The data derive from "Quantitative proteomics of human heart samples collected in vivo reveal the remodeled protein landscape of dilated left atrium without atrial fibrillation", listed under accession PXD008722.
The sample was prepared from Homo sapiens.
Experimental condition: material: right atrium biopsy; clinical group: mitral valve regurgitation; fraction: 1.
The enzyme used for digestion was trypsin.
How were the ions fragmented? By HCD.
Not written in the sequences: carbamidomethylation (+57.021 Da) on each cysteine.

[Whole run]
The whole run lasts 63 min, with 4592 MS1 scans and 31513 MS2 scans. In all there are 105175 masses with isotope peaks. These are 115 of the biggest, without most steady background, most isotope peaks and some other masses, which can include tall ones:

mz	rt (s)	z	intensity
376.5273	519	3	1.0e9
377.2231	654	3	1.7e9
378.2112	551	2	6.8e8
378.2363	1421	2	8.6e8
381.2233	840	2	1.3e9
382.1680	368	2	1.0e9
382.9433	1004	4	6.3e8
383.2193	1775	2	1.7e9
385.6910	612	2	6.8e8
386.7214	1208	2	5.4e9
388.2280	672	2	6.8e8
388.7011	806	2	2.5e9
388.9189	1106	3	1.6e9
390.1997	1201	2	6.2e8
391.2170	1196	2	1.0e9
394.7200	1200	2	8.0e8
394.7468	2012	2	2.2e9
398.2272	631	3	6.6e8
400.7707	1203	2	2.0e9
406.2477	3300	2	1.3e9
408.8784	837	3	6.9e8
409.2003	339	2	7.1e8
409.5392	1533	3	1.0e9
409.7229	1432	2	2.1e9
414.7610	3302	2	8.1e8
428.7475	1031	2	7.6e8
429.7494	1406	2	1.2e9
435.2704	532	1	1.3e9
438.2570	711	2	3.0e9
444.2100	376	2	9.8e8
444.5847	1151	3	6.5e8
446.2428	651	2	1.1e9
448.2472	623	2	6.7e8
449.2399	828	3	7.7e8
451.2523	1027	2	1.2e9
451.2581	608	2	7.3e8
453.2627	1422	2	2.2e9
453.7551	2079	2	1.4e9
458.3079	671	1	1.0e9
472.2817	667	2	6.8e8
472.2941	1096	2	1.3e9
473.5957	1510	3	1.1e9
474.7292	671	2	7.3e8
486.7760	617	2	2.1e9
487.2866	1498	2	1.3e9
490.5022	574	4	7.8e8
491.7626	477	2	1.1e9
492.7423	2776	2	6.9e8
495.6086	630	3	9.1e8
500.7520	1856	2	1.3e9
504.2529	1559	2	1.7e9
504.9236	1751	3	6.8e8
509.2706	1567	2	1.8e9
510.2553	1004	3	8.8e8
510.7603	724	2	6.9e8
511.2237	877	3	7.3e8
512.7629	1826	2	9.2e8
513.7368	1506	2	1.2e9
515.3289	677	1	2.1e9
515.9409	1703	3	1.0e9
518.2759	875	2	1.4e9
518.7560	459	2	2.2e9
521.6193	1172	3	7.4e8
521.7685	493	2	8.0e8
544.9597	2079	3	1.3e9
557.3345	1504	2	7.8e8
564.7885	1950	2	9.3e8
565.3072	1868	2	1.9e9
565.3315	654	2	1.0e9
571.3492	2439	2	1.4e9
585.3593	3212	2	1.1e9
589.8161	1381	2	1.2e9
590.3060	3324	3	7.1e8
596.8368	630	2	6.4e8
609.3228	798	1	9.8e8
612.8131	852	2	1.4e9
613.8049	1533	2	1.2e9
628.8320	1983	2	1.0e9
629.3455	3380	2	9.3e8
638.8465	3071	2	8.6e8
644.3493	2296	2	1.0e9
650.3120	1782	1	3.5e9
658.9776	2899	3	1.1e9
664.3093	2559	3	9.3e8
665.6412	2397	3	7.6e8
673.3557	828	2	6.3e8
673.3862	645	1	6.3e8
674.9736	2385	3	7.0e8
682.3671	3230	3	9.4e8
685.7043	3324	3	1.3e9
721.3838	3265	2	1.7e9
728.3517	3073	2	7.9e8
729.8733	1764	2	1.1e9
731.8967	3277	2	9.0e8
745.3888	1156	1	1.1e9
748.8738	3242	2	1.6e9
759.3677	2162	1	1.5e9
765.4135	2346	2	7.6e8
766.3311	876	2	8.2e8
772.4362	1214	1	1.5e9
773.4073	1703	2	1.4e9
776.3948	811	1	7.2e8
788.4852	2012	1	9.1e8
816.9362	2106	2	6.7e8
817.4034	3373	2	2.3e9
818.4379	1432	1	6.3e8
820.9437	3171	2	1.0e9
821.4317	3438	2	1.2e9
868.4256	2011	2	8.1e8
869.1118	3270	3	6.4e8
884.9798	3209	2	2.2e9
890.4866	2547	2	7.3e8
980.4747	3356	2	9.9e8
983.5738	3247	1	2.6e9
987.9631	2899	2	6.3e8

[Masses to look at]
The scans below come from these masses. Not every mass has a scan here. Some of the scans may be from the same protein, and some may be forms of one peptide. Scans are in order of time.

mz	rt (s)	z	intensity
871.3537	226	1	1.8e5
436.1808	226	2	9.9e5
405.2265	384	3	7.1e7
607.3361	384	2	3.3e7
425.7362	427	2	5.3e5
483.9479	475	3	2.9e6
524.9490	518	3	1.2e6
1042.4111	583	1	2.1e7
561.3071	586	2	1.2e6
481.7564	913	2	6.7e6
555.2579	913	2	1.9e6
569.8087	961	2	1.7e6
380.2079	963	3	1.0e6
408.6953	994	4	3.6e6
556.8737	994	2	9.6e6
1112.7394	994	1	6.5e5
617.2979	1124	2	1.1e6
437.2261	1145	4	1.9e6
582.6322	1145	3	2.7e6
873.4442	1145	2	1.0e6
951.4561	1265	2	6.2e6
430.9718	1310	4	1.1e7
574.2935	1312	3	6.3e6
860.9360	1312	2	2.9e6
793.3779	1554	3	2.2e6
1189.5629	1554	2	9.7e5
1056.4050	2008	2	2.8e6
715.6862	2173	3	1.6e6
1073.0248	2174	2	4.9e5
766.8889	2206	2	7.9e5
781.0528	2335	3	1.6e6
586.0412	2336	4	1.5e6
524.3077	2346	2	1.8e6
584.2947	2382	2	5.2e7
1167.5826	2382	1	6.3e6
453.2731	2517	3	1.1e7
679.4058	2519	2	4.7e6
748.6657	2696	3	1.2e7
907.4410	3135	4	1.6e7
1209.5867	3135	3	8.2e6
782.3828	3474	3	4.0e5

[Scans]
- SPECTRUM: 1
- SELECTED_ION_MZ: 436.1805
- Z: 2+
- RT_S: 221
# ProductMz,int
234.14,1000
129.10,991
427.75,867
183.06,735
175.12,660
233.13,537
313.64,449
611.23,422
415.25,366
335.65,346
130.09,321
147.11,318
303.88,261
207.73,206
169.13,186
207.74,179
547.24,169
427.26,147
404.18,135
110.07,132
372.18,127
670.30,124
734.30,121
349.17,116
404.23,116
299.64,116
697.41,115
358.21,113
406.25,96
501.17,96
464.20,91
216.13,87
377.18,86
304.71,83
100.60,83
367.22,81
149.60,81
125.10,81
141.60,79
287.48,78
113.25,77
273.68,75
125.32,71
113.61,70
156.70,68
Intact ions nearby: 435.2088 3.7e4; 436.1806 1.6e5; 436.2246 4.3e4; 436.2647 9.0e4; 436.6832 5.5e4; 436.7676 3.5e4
Candidate: M(+15.99)IM(+15.99)DDSK
Match confidence: almost certain, 99%
Other contenders: nothing close
Source protein: Neuropilin-1 (NRP1, O14786)
Peak labels: 234.14 y2, 129.10 y1-H2O, 233.13 a2, 611.23 y5, 130.09 y1-NH3, 147.11 y1, 547.24 y5-CH4SO, 404.18 parent-CH4SO++, 349.17 y3, 464.20 y4, 216.13 y2-H2O

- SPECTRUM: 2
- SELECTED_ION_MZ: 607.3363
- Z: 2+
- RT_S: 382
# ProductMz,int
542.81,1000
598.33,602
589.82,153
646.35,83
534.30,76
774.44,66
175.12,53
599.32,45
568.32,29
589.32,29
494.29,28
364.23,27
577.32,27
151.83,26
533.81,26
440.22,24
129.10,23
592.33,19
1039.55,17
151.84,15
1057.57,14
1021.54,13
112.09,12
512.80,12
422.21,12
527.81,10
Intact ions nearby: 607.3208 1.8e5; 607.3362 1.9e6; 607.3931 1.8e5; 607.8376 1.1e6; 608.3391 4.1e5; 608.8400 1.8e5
Candidate: EPGRKPLSSSR
Match confidence: almost certain, 99%
Other contenders: nothing close
Source protein: Isoform 10 of Sorbin and SH3 domain-containing protein 2 (SORBS2, O94875-10) (or a close relative)
Peak labels: 542.81 y10++, 598.33 parent-H2O++, 646.35 y6, 534.30 y10-NH3++, 774.44 y7, 175.12 y1, 568.32 b5, 494.29 y9++, 533.81 y10-H2O++, 440.22 b4, 1039.55 b10, 1021.54 b10-H2O, 112.09 imm R-NH3, 422.21 b4-H2O

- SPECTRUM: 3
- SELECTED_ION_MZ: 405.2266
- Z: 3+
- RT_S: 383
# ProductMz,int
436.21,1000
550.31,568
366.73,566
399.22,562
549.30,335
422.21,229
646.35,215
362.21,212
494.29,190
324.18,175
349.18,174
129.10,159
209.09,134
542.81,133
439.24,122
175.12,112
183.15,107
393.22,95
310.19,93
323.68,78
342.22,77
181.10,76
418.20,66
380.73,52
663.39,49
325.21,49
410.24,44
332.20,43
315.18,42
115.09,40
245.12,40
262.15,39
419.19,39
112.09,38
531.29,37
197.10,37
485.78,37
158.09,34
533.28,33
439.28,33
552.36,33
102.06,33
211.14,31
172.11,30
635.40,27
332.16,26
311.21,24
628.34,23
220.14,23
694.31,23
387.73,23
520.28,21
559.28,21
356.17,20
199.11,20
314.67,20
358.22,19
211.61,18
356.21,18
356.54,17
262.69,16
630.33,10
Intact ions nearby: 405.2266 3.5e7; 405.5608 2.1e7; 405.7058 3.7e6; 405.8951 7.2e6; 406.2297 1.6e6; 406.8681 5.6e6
The same neutral mass as scan 2, in a different charge state and at about the same time. Recurring here: that scan's y1, y6, y9++ and y10++.
Candidate: EPGRKPLSSSR
Match confidence: almost certain, 99%
Other contenders: nothing close
Source protein: Isoform 10 of Sorbin and SH3 domain-containing protein 2 (SORBS2, O94875-10) (or a close relative)
Peak labels: 436.21 y4, 550.31 b5-H2O, 399.22 parent-H2O+++, 549.30 y5, 422.21 b4-H2O, 646.35 y6, 362.21 y10+++, 494.29 y9++, 324.18 b6-H2O++, 349.18 y3, 209.09 b2-H2O, 542.81 y10++, 175.12 y1, 183.15 int(PL-CO), 323.68 y6++, 342.22 int(GRK), 418.20 y4-H2O, 380.73 b7-H2O++, 245.12 y2-NH3, 262.15 y2, 419.19 y4-NH3, 112.09 imm R-NH3, 531.29 y5-H2O, 485.78 y9-NH3++, 158.09 y1-NH3, 439.28 int(PGRK), 102.06 a1, 211.14 int(PL), 332.16 y3-NH3, 628.34 y6-H2O, 387.73 y7++, 520.28 b10++, 199.11 a2, 314.67 y6-H2O++, 211.61 b4-H2O++

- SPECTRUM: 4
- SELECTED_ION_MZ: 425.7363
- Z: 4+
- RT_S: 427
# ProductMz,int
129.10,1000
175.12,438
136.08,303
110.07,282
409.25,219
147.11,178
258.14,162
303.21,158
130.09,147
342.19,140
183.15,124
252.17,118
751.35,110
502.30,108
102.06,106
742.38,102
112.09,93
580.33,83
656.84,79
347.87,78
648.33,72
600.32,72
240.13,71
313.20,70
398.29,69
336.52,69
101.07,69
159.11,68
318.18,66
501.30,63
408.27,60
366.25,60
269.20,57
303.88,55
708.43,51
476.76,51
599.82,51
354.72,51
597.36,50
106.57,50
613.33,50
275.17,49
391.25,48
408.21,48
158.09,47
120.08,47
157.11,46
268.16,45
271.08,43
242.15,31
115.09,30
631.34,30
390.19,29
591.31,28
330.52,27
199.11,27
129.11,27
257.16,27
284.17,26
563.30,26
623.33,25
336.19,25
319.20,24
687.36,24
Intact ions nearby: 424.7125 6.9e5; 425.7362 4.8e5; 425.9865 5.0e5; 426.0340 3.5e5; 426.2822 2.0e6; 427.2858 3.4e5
Candidate: KRASHKPTYENLQK
Match confidence: almost certain, 98%
Other contenders: nothing close
Source protein: ADP-ribose glycohydrolase OARD1 (OARD1, Q9Y530)
Peak labels: 129.10 y1-H2O, 136.08 imm Y, 110.07 imm H, 147.11 y1, 258.14 y2-NH3, 130.09 y1-NH3, 502.30 y4, 102.06 imm E, 112.09 imm R-NH3, 580.33 b5, 656.84 b11++, 648.33 b11-NH3++, 600.32 b10++ 13C, 101.07 imm Q, 708.43 b6, 599.82 b10++, 354.72 b6++, 613.33 y5-H2O, 275.17 y2, 631.34 y5, 591.31 b10-NH3++, 257.16 y2-H2O, 563.30 b5-NH3

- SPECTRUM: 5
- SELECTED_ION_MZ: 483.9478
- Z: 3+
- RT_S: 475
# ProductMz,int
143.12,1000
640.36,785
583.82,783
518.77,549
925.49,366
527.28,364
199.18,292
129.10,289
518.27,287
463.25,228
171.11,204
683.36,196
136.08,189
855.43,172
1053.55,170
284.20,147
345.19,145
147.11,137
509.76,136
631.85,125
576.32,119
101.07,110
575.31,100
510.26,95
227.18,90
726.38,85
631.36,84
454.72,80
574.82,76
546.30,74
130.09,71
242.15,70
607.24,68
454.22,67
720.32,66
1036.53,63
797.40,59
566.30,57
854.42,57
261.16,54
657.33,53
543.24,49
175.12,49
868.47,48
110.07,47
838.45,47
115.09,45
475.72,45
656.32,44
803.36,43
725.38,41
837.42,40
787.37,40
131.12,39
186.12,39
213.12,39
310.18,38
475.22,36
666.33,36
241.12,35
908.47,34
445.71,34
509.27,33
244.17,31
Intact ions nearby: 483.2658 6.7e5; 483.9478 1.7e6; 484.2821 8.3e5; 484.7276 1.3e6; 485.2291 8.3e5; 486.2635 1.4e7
Candidate: GIIIQGGKHRENK
Match confidence: almost certain, 99%
Other contenders: nothing close
Source protein: Neuropilin-1 (NRP1, O14786)
Peak labels: 143.12 a2, 640.36 y11++, 583.82 y10++, 518.77 y9-NH3++, 925.49 y8, 527.28 y9++, 199.18 int(II-CO), 129.10 y1-H2O, 518.27 y9-H2O++, 463.25 y8++, 171.11 b2, 683.36 y5, 1053.55 y9, 284.20 b3, 147.11 y1, 631.85 y11-NH3++, 101.07 imm Q, 575.31 y10-NH3++, 227.18 int(II), 631.36 y11-H2O++, 574.82 y10-H2O++, 546.30 y4, 130.09 y1-NH3, 242.15 int(IQ), 1036.53 y9-NH3, 261.16 y2, 868.47 y7, 110.07 imm H, 186.12 int(GK), 666.33 y5-NH3, 908.47 y8-NH3

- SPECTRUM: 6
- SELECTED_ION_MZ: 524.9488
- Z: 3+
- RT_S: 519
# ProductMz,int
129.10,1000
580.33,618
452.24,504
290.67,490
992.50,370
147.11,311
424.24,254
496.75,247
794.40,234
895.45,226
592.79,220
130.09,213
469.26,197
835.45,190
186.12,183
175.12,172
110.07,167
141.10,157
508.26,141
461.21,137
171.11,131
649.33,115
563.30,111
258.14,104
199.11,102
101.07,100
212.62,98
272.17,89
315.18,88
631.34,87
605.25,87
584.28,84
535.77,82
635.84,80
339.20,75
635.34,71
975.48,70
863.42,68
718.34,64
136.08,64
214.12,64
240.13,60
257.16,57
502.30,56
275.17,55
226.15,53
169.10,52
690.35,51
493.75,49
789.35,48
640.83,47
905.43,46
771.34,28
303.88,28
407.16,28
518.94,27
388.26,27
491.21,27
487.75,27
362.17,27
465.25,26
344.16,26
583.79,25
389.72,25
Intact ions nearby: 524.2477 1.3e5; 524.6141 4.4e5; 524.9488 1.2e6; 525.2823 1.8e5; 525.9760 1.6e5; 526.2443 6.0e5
Candidate: RASHKPTYENLQK selected as M+1
Match confidence: almost certain, 99%
Other contenders: nothing close
Source protein: ADP-ribose glycohydrolase OARD1 (OARD1, Q9Y530)
Peak labels: 129.10 y1-H2O, 580.33 b5, 452.24 b4, 290.67 b5++, 992.50 y8, 147.11 y1, 424.24 a4, 496.75 y8++, 794.40 y6, 895.45 y7, 592.79 b10++, 130.09 y1-NH3, 110.07 imm H, 171.11 int(PT-CO), 649.33 b11++, 563.30 b5-NH3, 258.14 y2-NH3, 199.11 int(PT), 101.07 imm Q, 315.18 b3, 631.34 y5, 605.25 int(PTYEN), 584.28 b10-NH3++, 535.77 b9++, 339.20 b6++, 975.48 y8-NH3, 718.34 int(PTYENL), 136.08 imm Y, 257.16 y2-H2O, 502.30 y4, 275.17 y2, 226.15 int(KP), 640.83 b11-NH3++, 407.16 int(YEN), 388.26 y3, 491.21 int(PTYE), 487.75 y8-H2O++, 362.17 int(PTY), 344.16 int(PTY-H2O), 583.79 b10-H2O++, 389.72 b7++

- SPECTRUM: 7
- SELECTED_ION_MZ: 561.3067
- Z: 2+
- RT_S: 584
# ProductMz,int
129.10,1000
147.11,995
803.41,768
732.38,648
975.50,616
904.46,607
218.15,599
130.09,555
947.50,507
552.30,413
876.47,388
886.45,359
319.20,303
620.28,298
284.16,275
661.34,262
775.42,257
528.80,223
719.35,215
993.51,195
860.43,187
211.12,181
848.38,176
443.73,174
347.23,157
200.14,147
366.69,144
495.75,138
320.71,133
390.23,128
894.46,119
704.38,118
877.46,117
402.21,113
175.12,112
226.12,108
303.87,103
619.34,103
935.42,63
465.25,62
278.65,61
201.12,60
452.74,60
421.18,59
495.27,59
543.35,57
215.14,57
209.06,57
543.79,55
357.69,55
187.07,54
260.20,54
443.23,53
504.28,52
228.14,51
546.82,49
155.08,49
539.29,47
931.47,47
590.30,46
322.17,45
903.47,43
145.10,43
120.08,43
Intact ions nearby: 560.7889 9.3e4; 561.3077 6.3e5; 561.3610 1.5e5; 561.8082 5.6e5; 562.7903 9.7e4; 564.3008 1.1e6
Candidate: ARFQSAAATAK
Match confidence: almost certain, 99%
Other contenders: nothing close
Source protein: Splicing regulator ARVCF (ARVCF, O00192)
Peak labels: 129.10 y1-H2O, 147.11 y1, 803.41 b8, 732.38 b7, 975.50 b10, 904.46 b9, 218.15 y2, 130.09 y1-NH3, 947.50 a10, 552.30 parent-H2O++, 876.47 a9, 886.45 b9-H2O, 319.20 y3, 661.34 b6, 775.42 a8, 211.12 b2-NH3, 443.73 b9-H2O++, 200.14 y2-H2O, 366.69 b7++, 390.23 y4, 894.46 y9, 704.38 a7, 402.21 b8++, 619.34 y7, 201.12 y2-NH3, 452.74 b9++, 357.69 b7-H2O++, 228.14 b2, 590.30 b5, 322.17 b6-H2O++, 120.08 imm F

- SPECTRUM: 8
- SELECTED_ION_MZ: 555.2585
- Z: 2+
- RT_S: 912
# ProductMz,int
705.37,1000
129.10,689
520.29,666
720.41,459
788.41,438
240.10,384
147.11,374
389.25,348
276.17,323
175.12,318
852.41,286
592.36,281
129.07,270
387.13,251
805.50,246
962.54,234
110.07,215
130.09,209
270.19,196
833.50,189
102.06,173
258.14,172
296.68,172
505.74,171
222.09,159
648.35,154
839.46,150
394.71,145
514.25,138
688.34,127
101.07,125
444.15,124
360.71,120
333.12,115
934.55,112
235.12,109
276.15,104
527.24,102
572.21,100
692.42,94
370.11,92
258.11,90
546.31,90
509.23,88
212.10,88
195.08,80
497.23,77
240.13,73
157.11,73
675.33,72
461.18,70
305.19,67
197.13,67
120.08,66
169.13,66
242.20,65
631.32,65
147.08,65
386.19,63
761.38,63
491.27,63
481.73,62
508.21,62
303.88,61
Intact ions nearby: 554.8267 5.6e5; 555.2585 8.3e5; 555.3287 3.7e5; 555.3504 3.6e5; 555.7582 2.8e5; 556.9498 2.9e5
Candidate: EQM(+15.99)GQMLTR
Match confidence: almost certain, 99%
Other contenders: nothing close
Source protein: Transcriptional regulator QRICH1 (QRICH1, Q2TAL8)
Peak labels: 705.37 y6, 520.29 y4, 788.41 y7-CH4SO, 240.10 b2-H2O, 389.25 y3, 276.17 y2, 175.12 y1, 852.41 y7, 387.13 b3-H2O, 102.06 a1, 648.35 y5, 688.34 y6-NH3, 101.07 imm Q, 444.15 b4-H2O, 333.12 int(QM(+15.99)G), 572.21 b5-H2O, 258.11 b2, 157.11 y1-H2O, 461.18 int(QM(+15.99)GQ), 631.32 y5-NH3, 481.73 y8-H2O++

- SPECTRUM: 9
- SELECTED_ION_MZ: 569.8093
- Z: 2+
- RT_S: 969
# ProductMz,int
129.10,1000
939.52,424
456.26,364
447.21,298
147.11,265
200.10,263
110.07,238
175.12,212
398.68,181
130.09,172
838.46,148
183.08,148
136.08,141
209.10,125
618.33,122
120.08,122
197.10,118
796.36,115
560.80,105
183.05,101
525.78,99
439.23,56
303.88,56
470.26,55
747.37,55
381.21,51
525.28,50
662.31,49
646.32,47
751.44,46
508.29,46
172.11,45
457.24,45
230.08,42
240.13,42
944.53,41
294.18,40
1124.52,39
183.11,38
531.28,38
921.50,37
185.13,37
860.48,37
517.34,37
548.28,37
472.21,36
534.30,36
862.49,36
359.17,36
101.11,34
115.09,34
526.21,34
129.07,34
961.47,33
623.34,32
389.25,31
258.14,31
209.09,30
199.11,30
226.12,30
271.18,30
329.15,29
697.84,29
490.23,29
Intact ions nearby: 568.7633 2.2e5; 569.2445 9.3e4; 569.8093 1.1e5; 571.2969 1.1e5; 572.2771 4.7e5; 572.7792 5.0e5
Candidate: AQTSKELSFK
Match confidence: almost certain, 99%
Other contenders: nothing close
Source protein: Isoform 10 of Sorbin and SH3 domain-containing protein 2 (SORBS2, O94875-10) (or a close relative)
Peak labels: 129.10 y1-H2O, 939.52 y8, 147.11 y1, 200.10 b2, 130.09 y1-NH3, 838.46 y7, 183.08 b2-NH3, 120.08 imm F, 560.80 parent-H2O++, 525.78 y9-NH3++, 470.26 y8++, 381.21 y3, 525.28 y9-H2O++, 751.44 y6, 172.11 a2, 294.18 y2, 921.50 y8-H2O, 101.11 imm K, 623.34 y5
Probably mixed in: KALAAAGYDVEKNNSR [z=3] - 175.12 y1, 490.23 y4, 618.33 y5, 747.37 y6, 961.47 y8, 1124.52 y9

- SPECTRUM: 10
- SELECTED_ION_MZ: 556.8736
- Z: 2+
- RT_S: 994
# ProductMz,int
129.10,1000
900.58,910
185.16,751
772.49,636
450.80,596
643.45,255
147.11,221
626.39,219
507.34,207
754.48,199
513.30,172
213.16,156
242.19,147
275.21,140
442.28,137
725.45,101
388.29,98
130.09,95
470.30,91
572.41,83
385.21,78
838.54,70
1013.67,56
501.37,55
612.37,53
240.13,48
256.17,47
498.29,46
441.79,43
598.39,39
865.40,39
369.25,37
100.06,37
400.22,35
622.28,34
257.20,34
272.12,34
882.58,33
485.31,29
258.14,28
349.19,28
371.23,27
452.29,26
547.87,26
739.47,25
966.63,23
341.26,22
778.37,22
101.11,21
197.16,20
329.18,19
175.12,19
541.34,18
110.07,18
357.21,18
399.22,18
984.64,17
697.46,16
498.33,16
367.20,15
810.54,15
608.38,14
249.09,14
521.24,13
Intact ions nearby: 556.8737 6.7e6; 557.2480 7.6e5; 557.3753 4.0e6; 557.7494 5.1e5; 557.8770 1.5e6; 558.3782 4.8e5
Candidate: VIKEAAILKK
Match confidence: almost certain, 99%
Other contenders: nothing close
Source protein: Protein Niban 1 (NIBAN1, Q9BZQ8)
Peak labels: 129.10 y1-H2O, 900.58 y8, 185.16 a2, 772.49 y7, 450.80 y8++, 643.45 y6, 147.11 y1, 507.34 y9++, 754.48 y7-H2O, 213.16 b2, 242.19 int(IK), 275.21 y2, 442.28 y8-NH3++, 725.45 b7, 388.29 y3, 130.09 y1-NH3, 470.30 b4, 572.41 y5, 385.21 int(EAAI), 838.54 b8, 1013.67 y9, 501.37 y4, 612.37 b6, 240.13 int(KE-H2O), 256.17 int(AAI), 441.79 y8-H2O++, 369.25 int(AAIL), 400.22 int(KEAA), 257.20 y2-H2O, 272.12 int(EAA), 882.58 y8-H2O, 258.14 int(KE), 371.23 int(IKE), 452.29 b4-H2O, 547.87 parent-H2O++, 966.63 b9, 341.26 b3, 101.11 imm K, 329.18 int(KEA), 541.34 b5, 697.46 a7, 498.33 y9-H2O++, 810.54 a8

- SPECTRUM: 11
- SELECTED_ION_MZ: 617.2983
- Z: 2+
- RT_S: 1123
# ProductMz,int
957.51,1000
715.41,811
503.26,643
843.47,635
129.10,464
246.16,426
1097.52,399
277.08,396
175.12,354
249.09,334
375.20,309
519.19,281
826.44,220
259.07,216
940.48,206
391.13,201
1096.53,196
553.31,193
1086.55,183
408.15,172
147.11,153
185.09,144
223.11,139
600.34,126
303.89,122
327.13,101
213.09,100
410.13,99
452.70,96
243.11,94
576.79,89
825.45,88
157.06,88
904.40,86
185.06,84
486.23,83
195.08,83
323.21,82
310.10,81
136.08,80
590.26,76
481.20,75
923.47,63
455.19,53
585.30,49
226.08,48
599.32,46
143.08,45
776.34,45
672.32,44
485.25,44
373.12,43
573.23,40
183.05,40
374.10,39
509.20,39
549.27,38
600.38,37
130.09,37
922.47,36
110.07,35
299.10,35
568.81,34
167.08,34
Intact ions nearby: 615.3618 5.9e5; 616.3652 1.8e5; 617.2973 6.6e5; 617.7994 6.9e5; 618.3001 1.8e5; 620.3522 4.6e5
Candidate: M(+15.99)ENQVLQEAR
Match confidence: almost certain, 99%
Other contenders: nothing close
Source protein: Brefeldin A-inhibited guanine nucleotide-exchange protein 2 (ARFGEF2, Q9Y6D5)
Peak labels: 957.51 y8, 715.41 y6, 503.26 y4, 843.47 y7, 246.16 y2, 277.08 b2, 175.12 y1, 249.09 a2, 375.20 y3, 519.19 b4, 826.44 y7-NH3, 259.07 b2-H2O, 940.48 y8-NH3, 391.13 b3, 1086.55 y9, 327.13 b3-CH4SO, 213.09 b2-CH4SO, 243.11 int(NQ), 825.45 y7-H2O, 486.23 y4-NH3, 455.19 b4-CH4SO, 585.30 parent-CH4SO++, 599.32 y5-NH3, 485.25 y4-H2O, 373.12 b3-H2O, 374.10 b3-NH3

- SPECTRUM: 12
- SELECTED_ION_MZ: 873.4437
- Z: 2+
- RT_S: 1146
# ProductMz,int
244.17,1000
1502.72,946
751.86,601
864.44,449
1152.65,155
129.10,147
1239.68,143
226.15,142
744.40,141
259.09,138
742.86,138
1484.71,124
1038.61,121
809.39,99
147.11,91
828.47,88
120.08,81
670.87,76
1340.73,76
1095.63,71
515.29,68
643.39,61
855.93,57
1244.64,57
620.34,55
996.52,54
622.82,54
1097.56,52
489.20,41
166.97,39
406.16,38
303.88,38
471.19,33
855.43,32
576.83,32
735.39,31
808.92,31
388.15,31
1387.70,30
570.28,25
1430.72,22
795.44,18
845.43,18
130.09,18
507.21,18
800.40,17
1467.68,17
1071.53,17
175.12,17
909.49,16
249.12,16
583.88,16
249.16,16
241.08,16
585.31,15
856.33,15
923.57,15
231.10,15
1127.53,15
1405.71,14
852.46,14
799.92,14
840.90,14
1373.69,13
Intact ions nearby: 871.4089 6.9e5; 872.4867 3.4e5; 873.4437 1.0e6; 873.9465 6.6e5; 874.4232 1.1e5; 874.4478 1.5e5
Candidate: EEFTSGGPLGQKRDPK
Match confidence: almost certain, 99%
Other contenders: nothing close
Source protein: Platelet-activating factor acetylhydrolase IB subunit beta (PAFAH1B1, P43034)
Peak labels: 244.17 y2, 1502.72 b14, 751.86 b14++, 864.44 parent-H2O++, 1152.65 y11, 129.10 y1-H2O, 1239.68 y12, 226.15 y2-H2O, 744.40 y14++, 259.09 b2, 742.86 b14-H2O++, 1484.71 b14-H2O, 1038.61 y9, 147.11 y1, 828.47 y7, 120.08 imm F, 670.87 y13++, 1340.73 y13, 1095.63 y10, 515.29 y4, 643.39 y5, 620.34 y12++, 489.20 b4-H2O, 406.16 b3, 576.83 y11++, 735.39 y14-H2O++, 808.92 y15++, 388.15 b3-H2O, 1387.70 b13, 130.09 y1-NH3, 507.21 b4, 800.40 b15++, 249.12 int(FT), 241.08 b2-H2O, 231.10 a2, 799.92 y15-H2O++

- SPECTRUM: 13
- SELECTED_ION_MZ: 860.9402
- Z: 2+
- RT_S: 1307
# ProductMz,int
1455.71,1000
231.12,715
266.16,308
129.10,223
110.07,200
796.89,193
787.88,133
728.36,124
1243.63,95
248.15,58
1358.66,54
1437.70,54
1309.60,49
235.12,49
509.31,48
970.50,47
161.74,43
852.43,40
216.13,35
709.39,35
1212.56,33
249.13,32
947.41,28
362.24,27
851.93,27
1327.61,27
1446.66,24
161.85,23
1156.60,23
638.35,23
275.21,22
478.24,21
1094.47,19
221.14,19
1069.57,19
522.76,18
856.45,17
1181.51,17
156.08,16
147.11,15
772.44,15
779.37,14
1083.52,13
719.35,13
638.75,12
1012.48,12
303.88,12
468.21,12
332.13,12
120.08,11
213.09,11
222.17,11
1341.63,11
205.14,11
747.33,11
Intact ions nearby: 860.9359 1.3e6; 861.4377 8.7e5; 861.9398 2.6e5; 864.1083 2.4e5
Candidate: KHPDSSVNFAEFSKK
Match confidence: almost certain, 99%
Other contenders: nothing close
Source protein: High mobility group protein B2 (HMGB2, P26583)
Peak labels: 1455.71 y13, 266.16 b2, 129.10 y1-H2O, 110.07 imm H, 796.89 y14++, 787.88 b14++, 728.36 y13++, 1243.63 y11, 248.15 b2-H2O, 1358.66 y12, 1437.70 y13-H2O, 235.12 int(HP), 509.31 y4, 970.50 y8, 852.43 parent-H2O++ 13C, 216.13 int(SK), 709.39 y6, 1212.56 b11, 249.13 b2-NH3, 362.24 y3, 851.93 parent-H2O++, 1446.66 b13, 1156.60 y10, 638.35 y5, 275.21 y2, 478.24 b4, 1069.57 y9, 856.45 y7, 147.11 y1, 779.37 b14-NH3++, 1083.52 b10, 719.35 y13-H2O++, 1012.48 b9, 120.08 imm F, 213.09 int(PD), 1341.63 b12-H2O

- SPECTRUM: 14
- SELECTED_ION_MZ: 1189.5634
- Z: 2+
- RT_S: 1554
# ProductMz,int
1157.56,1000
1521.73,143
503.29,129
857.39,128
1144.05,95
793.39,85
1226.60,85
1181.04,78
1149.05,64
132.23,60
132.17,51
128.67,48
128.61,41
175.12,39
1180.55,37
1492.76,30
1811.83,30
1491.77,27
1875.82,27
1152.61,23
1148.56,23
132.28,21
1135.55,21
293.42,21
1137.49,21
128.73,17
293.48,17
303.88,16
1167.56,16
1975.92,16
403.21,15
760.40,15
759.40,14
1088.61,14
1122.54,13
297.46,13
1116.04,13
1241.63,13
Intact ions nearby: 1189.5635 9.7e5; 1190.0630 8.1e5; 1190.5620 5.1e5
Candidate: M(+15.99)VRPNQDGTLIASCSNDQTVR
Match confidence: highly likely, 90%
Other contenders: nothing close
Source protein: Platelet-activating factor acetylhydrolase IB subunit beta (PAFAH1B1, P43034)
Peak labels: 1157.56 parent-CH4SO++, 1521.73 y14, 503.29 y4, 857.39 b7, 793.39 b7-CH4SO, 1181.04 parent-NH3++, 175.12 y1, 1180.55 parent-H2O++, 1811.83 b17-CH4SO, 1875.82 b17, 1137.49 y10, 1975.92 y18, 403.21 b3, 1116.04 y20++, 1241.63 b11

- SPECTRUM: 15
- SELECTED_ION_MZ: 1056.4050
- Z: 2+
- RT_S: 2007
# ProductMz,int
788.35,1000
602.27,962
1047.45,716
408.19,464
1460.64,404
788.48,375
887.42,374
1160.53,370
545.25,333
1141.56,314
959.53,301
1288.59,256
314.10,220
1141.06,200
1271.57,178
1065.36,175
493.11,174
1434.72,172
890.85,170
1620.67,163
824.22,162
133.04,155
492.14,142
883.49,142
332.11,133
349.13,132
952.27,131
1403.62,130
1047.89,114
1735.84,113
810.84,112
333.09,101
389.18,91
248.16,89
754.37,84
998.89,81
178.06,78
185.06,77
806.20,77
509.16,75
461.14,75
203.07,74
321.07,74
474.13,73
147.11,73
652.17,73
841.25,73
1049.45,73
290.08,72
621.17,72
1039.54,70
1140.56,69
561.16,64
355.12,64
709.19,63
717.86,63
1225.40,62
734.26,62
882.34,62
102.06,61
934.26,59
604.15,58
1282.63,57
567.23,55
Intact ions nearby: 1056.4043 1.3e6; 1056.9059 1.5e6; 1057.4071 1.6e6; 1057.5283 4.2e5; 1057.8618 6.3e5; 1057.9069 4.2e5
Candidate: DSECCGDQLCVWGHCTK
Match confidence: almost certain, 99%
Other contenders: nothing close
Source protein: Dickkopf-related protein 3 (DKK3, Q9UBP4)
Peak labels: 788.35 y6, 602.27 y5, 1047.45 y8, 408.19 y3, 1460.64 y12, 887.42 y7, 1160.53 y9, 545.25 y4, 1288.59 y10, 314.10 b3-H2O, 1271.57 y10-NH3, 1065.36 b9, 493.11 int(CCGD), 890.85 y14++, 1620.67 y13, 824.22 b7, 133.04 imm C(cam), 492.14 b4, 332.11 b3, 952.27 b8, 1403.62 y11, 1047.89 parent-NH3++, 810.84 y13++, 333.09 int(CGD), 248.16 y2, 998.89 y16++, 185.06 b2-H2O, 806.20 b7-H2O, 461.14 int(CGDQ), 203.07 b2, 321.07 int(CC), 474.13 b4-H2O, 147.11 y1, 652.17 b5, 290.08 int(EC), 355.12 int(GHC), 709.19 b6, 1225.40 b10, 882.34 y14-NH3++, 102.06 imm E, 934.26 b8-H2O

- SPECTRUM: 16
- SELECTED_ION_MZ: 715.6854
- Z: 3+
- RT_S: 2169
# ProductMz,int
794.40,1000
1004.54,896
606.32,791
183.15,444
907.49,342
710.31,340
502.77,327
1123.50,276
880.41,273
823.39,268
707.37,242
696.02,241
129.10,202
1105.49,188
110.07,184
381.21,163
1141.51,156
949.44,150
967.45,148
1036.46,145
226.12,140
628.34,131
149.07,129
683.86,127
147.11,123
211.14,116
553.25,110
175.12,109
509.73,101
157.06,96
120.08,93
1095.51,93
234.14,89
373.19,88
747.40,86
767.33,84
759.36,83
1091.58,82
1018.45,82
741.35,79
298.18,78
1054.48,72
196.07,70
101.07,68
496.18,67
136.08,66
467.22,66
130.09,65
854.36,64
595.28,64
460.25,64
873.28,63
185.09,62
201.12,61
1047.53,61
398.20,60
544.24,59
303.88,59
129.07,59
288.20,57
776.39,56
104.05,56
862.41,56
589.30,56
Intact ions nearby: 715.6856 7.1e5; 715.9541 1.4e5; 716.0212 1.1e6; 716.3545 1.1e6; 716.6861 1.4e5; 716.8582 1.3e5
Candidate: LTHN(+0.98)QDLGSSSPISTPQFSK
Match confidence: highly likely, 90%
Other contenders: nothing close
Source protein: Isoform 10 of Sorbin and SH3 domain-containing protein 2 (SORBS2, O94875-10)
Peak labels: 794.40 y7, 1004.54 y9, 606.32 y5, 183.15 int(PI-CO), 907.49 y8, 710.31 b6, 502.77 y9++, 1123.50 b11-H2O, 880.41 b8, 823.39 b7, 707.37 y6, 129.10 y1-H2O, 110.07 imm H, 381.21 y3, 1141.51 b11, 949.44 b9-H2O, 967.45 b9, 1036.46 b10-H2O, 226.12 int(PQ), 147.11 y1, 211.14 int(PI), 120.08 imm F, 234.14 y2, 373.19 int(PQF), 1091.58 y10, 298.18 int(SPI), 1054.48 b10, 101.07 imm Q, 496.18 int(HN(+0.98)QD), 467.22 b4, 130.09 y1-NH3, 595.28 b5, 185.09 int(SP), 201.12 int(IS), 776.39 y7-H2O, 862.41 b8-H2O

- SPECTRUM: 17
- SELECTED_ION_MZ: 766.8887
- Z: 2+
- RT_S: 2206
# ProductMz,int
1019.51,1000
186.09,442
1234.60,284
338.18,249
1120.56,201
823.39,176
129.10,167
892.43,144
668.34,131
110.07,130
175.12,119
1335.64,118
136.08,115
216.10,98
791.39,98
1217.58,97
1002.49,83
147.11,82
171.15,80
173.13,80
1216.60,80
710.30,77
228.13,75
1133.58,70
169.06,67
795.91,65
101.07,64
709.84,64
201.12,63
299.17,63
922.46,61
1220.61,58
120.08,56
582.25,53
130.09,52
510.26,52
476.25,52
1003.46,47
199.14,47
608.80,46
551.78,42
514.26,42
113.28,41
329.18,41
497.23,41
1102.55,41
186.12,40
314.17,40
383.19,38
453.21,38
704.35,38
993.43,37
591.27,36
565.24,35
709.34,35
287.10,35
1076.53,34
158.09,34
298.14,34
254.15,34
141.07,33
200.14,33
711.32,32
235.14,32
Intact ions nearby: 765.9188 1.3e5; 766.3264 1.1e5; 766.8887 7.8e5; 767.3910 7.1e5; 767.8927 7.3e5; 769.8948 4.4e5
Candidate: ANINTPVLQEDYR
Match confidence: almost certain, 99%
Other contenders: nothing close
Source protein: Isoform 10 of Sorbin and SH3 domain-containing protein 2 (SORBS2, O94875-10)
Peak labels: 1019.51 y8, 186.09 b2, 1234.60 y10, 338.18 y2, 1120.56 y9, 823.39 y6, 175.12 y1, 136.08 imm Y, 216.10 int(NT), 1217.58 y10-NH3, 1002.49 y8-NH3, 1216.60 y10-H2O, 710.30 y5, 228.13 int(NI), 169.06 b2-NH3, 101.07 imm Q, 299.17 b3, 922.46 y7, 582.25 y4, 510.26 y8++, 608.80 y10-H2O++, 551.78 y9-H2O++, 514.26 b5, 329.18 int(INT), 497.23 b5-NH3, 1102.55 y9-H2O, 453.21 y3, 158.09 a2, 200.14 int(NI-CO)

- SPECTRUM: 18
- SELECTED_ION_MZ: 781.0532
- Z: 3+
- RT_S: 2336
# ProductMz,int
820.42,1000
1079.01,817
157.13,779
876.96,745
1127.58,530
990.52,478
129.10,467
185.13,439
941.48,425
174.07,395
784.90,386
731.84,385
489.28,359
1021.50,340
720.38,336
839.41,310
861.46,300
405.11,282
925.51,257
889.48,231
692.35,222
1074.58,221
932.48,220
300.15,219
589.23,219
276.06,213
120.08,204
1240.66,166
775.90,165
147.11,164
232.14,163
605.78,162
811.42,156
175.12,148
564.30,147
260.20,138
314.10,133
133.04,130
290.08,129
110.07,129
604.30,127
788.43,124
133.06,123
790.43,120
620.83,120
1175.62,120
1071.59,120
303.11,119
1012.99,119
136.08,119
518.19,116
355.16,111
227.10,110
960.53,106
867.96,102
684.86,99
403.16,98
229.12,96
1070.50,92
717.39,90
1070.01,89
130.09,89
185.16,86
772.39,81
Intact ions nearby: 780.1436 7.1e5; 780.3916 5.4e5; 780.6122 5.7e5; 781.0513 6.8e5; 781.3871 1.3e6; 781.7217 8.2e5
Candidate: ALDCELAEAQLHTTAIDKEGR
Match confidence: almost certain, 99%
Other contenders: nothing close
Source protein: E3 ubiquitin-protein ligase UBR1 (UBR1, Q8IWV7)
Peak labels: 820.42 y15++, 1079.01 y19++, 157.13 a2, 876.96 y16++, 1127.58 y10, 990.52 y9, 185.13 b2, 941.48 y17++, 784.90 y14++, 489.28 y4, 1021.50 y18++, 720.38 y13++, 405.11 int(DCE), 889.48 y8, 932.48 y17-H2O++, 300.15 b3, 589.23 b5, 276.06 int(DC), 1240.66 y11, 775.90 y14-H2O++, 232.14 y2, 811.42 y15-H2O++, 175.12 y1, 564.30 y10++, 133.04 imm C(cam), 290.08 int(CE), 110.07 imm H, 604.30 y5, 788.43 y7, 620.83 y11++, 1012.99 y18-NH3++, 518.19 int(LDCE), 867.96 y16-H2O++, 684.86 y12++, 403.16 int(CEL), 229.12 int(LD), 1070.50 y19-NH3++, 717.39 y6, 1070.01 y19-H2O++

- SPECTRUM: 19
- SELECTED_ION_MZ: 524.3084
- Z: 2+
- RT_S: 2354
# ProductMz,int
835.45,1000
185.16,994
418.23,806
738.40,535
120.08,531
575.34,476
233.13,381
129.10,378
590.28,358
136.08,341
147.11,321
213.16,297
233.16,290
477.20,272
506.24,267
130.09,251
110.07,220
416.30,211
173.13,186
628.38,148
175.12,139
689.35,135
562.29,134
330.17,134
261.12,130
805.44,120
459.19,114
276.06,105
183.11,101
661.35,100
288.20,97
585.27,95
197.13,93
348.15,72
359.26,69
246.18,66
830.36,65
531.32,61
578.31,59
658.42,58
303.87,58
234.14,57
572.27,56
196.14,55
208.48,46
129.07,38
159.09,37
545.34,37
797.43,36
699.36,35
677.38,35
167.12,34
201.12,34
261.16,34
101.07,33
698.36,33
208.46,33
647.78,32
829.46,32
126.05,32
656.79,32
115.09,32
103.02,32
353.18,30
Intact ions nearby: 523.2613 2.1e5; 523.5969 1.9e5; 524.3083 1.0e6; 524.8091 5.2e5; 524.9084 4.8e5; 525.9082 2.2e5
Candidate: IVPYSELVK
Match confidence: almost certain, 99%
Other contenders: nothing close
Source protein: Microtubule-actin cross-linking factor 1, isoforms 1/2/3/4/5 (MACF1, Q9UPN3)
Peak labels: 835.45 y7, 185.16 a2, 418.23 y7++, 738.40 y6, 575.34 y5, 233.13 int(PY-CO), 129.10 y1-H2O, 590.28 int(PYSEL), 136.08 imm Y, 147.11 y1, 213.16 b2, 477.20 int(PYSE), 130.09 y1-NH3, 689.35 b6, 330.17 int(SEL), 261.12 int(PY), 661.35 a6, 197.13 int(VP), 348.15 int(PYS), 359.26 y3, 246.18 y2

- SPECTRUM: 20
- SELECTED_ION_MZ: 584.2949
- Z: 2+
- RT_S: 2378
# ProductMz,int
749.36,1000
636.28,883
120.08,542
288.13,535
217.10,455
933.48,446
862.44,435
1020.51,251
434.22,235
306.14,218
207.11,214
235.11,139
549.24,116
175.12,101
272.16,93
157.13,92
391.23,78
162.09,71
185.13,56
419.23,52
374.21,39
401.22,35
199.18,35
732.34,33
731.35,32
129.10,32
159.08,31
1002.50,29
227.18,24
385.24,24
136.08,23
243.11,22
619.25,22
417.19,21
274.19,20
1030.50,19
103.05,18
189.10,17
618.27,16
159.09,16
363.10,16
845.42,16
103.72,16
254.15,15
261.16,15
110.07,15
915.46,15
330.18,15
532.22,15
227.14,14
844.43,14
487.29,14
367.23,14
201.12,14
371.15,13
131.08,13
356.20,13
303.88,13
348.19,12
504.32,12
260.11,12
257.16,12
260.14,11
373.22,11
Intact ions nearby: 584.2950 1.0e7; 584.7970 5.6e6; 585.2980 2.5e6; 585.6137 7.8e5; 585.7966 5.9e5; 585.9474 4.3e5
Candidate: FSALLSDCVR
Match confidence: almost certain, 99%
Other contenders: nothing close
Source protein: Protein Niban 1 (NIBAN1, Q9BZQ8)
Peak labels: 749.36 y6, 636.28 y5, 120.08 imm F, 288.13 b3-H2O, 217.10 b2-H2O, 933.48 y8, 862.44 y7, 1020.51 y9, 434.22 y3, 306.14 b3, 207.11 a2, 235.11 b2, 549.24 y4, 175.12 y1, 272.16 int(SAL), 157.13 int(AL-CO), 391.23 a4, 185.13 int(AL), 419.23 b4, 401.22 b4-H2O, 199.18 int(LL-CO), 732.34 y6-NH3, 731.35 y6-H2O, 159.08 int(SA), 1002.50 y9-H2O, 227.18 int(LL), 385.24 int(SALL), 619.25 y5-NH3, 417.19 y3-NH3, 274.19 y2, 618.27 y5-H2O, 363.10 int(SDC), 845.42 y7-NH3, 254.15 int(SAL-H2O), 915.46 y8-H2O, 532.22 y4-NH3, 844.43 y7-H2O, 201.12 int(LS), 131.08 int(SA-CO), 260.11 int(CV), 257.16 y2-NH3

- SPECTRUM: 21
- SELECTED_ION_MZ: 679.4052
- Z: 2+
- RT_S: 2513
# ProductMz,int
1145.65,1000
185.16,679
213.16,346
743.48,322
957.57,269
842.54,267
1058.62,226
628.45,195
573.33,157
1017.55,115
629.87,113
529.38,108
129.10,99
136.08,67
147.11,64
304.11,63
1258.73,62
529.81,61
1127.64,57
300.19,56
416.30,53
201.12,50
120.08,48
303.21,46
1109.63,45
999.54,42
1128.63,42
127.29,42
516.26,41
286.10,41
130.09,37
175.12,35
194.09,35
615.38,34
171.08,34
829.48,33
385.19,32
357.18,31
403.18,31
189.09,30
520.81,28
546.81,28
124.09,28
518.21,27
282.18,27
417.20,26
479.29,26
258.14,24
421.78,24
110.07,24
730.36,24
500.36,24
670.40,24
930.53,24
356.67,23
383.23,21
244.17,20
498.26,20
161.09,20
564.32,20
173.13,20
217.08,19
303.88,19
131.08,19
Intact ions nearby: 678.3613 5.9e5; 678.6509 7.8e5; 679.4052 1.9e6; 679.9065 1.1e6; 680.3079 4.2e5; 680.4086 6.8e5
Candidate: VLSTDVDVILRK
Match confidence: almost certain, 99%
Other contenders: nothing close
Source protein: Palmitoyl-protein thioesterase ABHD10, mitochondrial (ABHD10, Q9NUJ1)
Peak labels: 1145.65 y10, 185.16 a2, 213.16 b2, 743.48 y6, 957.57 y8, 842.54 y7, 1058.62 y9, 628.45 y5, 573.33 y10++, 629.87 y11++, 529.38 y4, 129.10 y1-H2O, 147.11 y1, 304.11 int(STD), 1258.73 y11, 529.81 y9++, 1127.64 y10-H2O, 300.19 b3, 416.30 y3, 201.12 int(LS), 303.21 y2, 1128.63 y10-NH3, 516.26 b5, 286.10 int(STD-H2O), 130.09 y1-NH3, 171.08 int(ST-H2O), 403.18 int(STDV), 189.09 int(ST), 520.81 y9-H2O++, 282.18 b3-H2O, 417.20 int(LSTD), 479.29 y8++, 421.78 y7++, 730.36 b7, 670.40 parent-H2O++, 383.23 b4-H2O, 498.26 b5-H2O, 161.09 int(ST-CO), 564.32 y10-H2O++, 173.13 int(LS-CO), 217.08 int(TD)

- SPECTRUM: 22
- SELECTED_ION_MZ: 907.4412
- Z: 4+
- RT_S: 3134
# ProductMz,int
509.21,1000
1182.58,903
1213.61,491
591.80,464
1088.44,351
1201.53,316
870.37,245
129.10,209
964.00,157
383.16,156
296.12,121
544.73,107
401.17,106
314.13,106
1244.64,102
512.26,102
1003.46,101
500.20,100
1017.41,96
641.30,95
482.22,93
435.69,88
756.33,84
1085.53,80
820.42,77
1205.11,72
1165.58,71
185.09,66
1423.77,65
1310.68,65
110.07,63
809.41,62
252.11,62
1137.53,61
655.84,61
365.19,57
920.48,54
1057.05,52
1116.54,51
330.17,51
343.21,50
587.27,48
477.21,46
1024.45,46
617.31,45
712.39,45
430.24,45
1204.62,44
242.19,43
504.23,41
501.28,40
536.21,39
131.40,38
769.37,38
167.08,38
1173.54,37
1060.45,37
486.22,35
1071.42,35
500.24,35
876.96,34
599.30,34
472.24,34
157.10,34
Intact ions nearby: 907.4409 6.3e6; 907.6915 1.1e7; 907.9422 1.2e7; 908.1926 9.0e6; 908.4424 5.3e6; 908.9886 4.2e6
Candidate: HNLFEDNM(+15.99)ALPSESVSSLTDLKPPTGSNQASPAR
Match confidence: almost certain, 99%
Other contenders: nothing close
Source protein: Protein Niban 1 (NIBAN1, Q9BZQ8)
Peak labels: 509.21 b8++, 1182.58 y12, 1213.61 y24++, 591.80 y12++, 1088.44 b9, 1201.53 b10, 870.37 b7, 964.00 y19++, 296.12 int(PSE-H2O), 544.73 b9++, 401.17 int(PSES), 314.13 int(PSE), 512.26 b4, 500.20 b8-H2O++, 1017.41 b8, 641.30 b5, 435.69 b7++, 756.33 b6, 1085.53 y11, 820.42 y16++, 1205.11 y24-NH3++, 185.09 int(PS), 1423.77 y14, 1310.68 y13, 110.07 imm H, 809.41 y24+++, 252.11 b2, 1137.53 b10-CH4SO, 655.84 y13++, 365.19 b3, 920.48 y18++, 1057.05 y21++, 330.17 int(LTD), 343.21 y3, 587.27 int(PSESVS), 1024.45 b9-CH4SO, 712.39 y14++, 430.24 y4, 1204.62 y24-H2O++, 242.19 int(LK), 501.28 y5, 536.21 b9-NH3++, 167.08 int(PS-H2O), 1173.54 a10, 1060.45 a9, 1071.42 b9-NH3, 500.24 int(PSESV), 876.96 y17++, 157.10 int(PS-CO)

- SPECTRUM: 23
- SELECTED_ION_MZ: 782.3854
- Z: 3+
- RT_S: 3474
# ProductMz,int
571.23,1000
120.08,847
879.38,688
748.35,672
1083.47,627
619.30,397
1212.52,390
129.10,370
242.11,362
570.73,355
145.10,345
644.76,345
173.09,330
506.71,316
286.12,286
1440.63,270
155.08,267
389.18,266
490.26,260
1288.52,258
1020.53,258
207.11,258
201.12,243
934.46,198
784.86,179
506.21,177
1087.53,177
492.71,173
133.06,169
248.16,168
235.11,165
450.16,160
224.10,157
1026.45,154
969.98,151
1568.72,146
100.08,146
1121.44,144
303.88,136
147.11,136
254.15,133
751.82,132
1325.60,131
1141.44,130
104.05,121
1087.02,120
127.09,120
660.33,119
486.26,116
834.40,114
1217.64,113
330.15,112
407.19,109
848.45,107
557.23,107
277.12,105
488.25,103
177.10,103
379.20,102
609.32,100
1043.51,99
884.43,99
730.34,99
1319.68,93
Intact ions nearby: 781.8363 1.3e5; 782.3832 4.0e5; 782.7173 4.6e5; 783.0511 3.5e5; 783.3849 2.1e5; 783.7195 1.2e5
Candidate: ATSFATVVKDIEGFMEENQTK
Match confidence: almost certain, 99%
Other contenders: nothing close
Source protein: Microtubule-actin cross-linking factor 1, isoforms 1/2/3/4/5 (MACF1, Q9UPN3)
Peak labels: 120.08 imm F, 879.38 y7, 748.35 y6, 1083.47 y9, 619.30 y5, 1212.52 y10, 129.10 y1-H2O, 242.11 b3-H2O, 145.10 a2, 173.09 b2, 1440.63 y12, 155.08 b2-H2O, 389.18 b4-H2O, 490.26 y4, 1020.53 b10, 207.11 int(SF-CO), 201.12 int(TV), 934.46 y16++, 784.86 y13++, 248.16 y2, 235.11 int(SF), 1026.45 y8, 969.98 y17++, 1568.72 y13, 147.11 y1, 1325.60 y11, 104.05 imm M, 1087.02 y19++, 486.26 int(KDIE), 834.40 y14++, 407.19 b4, 379.20 a4, 1043.51 y18++, 730.34 y6-H2O, 1319.68 b13

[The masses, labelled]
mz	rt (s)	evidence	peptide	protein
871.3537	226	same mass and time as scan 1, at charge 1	M(+15.99)IM(+15.99)DDSK	NRP1
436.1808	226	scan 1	M(+15.99)IM(+15.99)DDSK	NRP1
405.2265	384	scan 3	EPGRKPLSSSR	SORBS2 (or a close relative)
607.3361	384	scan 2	EPGRKPLSSSR	SORBS2 (or a close relative)
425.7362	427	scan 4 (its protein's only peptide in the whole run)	KRASHKPTYENLQK	OARD1 (rests on one peptide)
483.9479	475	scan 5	GIIIQGGKHRENK	NRP1
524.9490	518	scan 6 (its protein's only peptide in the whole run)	RASHKPTYENLQK selected as M+1	OARD1 (rests on one peptide)
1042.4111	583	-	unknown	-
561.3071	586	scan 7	ARFQSAAATAK	ARVCF
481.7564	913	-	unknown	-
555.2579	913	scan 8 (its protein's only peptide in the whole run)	EQM(+15.99)GQMLTR	QRICH1 (rests on one peptide)
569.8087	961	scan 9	AQTSKELSFK	SORBS2 (or a close relative)
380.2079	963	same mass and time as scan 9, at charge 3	AQTSKELSFK	SORBS2 (or a close relative)
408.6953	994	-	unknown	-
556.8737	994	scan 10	VIKEAAILKK	NIBAN1
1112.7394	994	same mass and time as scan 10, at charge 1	VIKEAAILKK	NIBAN1
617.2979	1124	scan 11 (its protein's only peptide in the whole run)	M(+15.99)ENQVLQEAR	ARFGEF2 (rests on one peptide)
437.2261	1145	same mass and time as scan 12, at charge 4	EEFTSGGPLGQKRDPK	PAFAH1B1
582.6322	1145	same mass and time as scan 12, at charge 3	EEFTSGGPLGQKRDPK	PAFAH1B1
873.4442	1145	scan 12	EEFTSGGPLGQKRDPK	PAFAH1B1
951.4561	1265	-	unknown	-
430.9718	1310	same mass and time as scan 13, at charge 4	KHPDSSVNFAEFSKK	HMGB2
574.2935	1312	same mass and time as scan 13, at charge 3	KHPDSSVNFAEFSKK	HMGB2
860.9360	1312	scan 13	KHPDSSVNFAEFSKK	HMGB2
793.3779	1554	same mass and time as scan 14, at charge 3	M(+15.99)VRPNQDGTLIASCSNDQTVR	PAFAH1B1
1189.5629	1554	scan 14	M(+15.99)VRPNQDGTLIASCSNDQTVR	PAFAH1B1
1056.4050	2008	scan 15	DSECCGDQLCVWGHCTK	DKK3
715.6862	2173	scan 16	LTHN(+0.98)QDLGSSSPISTPQFSK	SORBS2
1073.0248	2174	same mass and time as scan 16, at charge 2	LTHN(+0.98)QDLGSSSPISTPQFSK	SORBS2
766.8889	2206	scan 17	ANINTPVLQEDYR	SORBS2
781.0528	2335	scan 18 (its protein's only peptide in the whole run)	ALDCELAEAQLHTTAIDKEGR	UBR1 (rests on one peptide)
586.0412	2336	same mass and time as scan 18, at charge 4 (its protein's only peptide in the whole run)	ALDCELAEAQLHTTAIDKEGR	UBR1 (rests on one peptide)
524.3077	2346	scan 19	IVPYSELVK	MACF1
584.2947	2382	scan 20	FSALLSDCVR	NIBAN1
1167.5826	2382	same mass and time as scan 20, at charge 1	FSALLSDCVR	NIBAN1
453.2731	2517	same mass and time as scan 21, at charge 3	VLSTDVDVILRK	ABHD10
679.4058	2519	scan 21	VLSTDVDVILRK	ABHD10
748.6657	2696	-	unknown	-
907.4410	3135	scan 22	HNLFEDNM(+15.99)ALPSESVSSLTDLKPPTGSNQASPAR	NIBAN1
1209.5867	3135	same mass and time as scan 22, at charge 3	HNLFEDNM(+15.99)ALPSESVSSLTDLKPPTGSNQASPAR	NIBAN1
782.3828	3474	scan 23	ATSFATVVKDIEGFMEENQTK	MACF1

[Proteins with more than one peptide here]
- Scans 1 and 5: 2 peptides of Neuropilin-1 (NRP1, O14786). These scans cover residues 497-509 and 528-534 of its 923 residues.
- Scans 2, 3, 9, 16 and 17: 4 peptides of Isoform 10 of Sorbin and SH3 domain-containing protein 2 (SORBS2, O94875-10). These scans cover residues 43-55, 68-87, 420-430 and 600-609 of its 824 residues. 2 of the peptides could also come from a close relative.
- Scans 4 and 6: 2 peptides of ADP-ribose glycohydrolase OARD1 (OARD1, Q9Y530). These scans cover residues 85-98 of its 152 residues.
- Scans 10, 20 and 22: 3 peptides of Protein Niban 1 (NIBAN1, Q9BZQ8). These scans cover residues 187-196 and 556-599 of its 928 residues.
- Scans 12 and 14: 2 peptides of Platelet-activating factor acetylhydrolase IB subunit beta (PAFAH1B1, P43034). These scans cover residues 77-92 and 239-259 of its 410 residues.
- Scans 19 and 23: 2 peptides of Microtubule-actin cross-linking factor 1, isoforms 1/2/3/4/5 (MACF1, Q9UPN3). These scans cover residues 2631-2639 and 3670-3690 of its 7388 residues.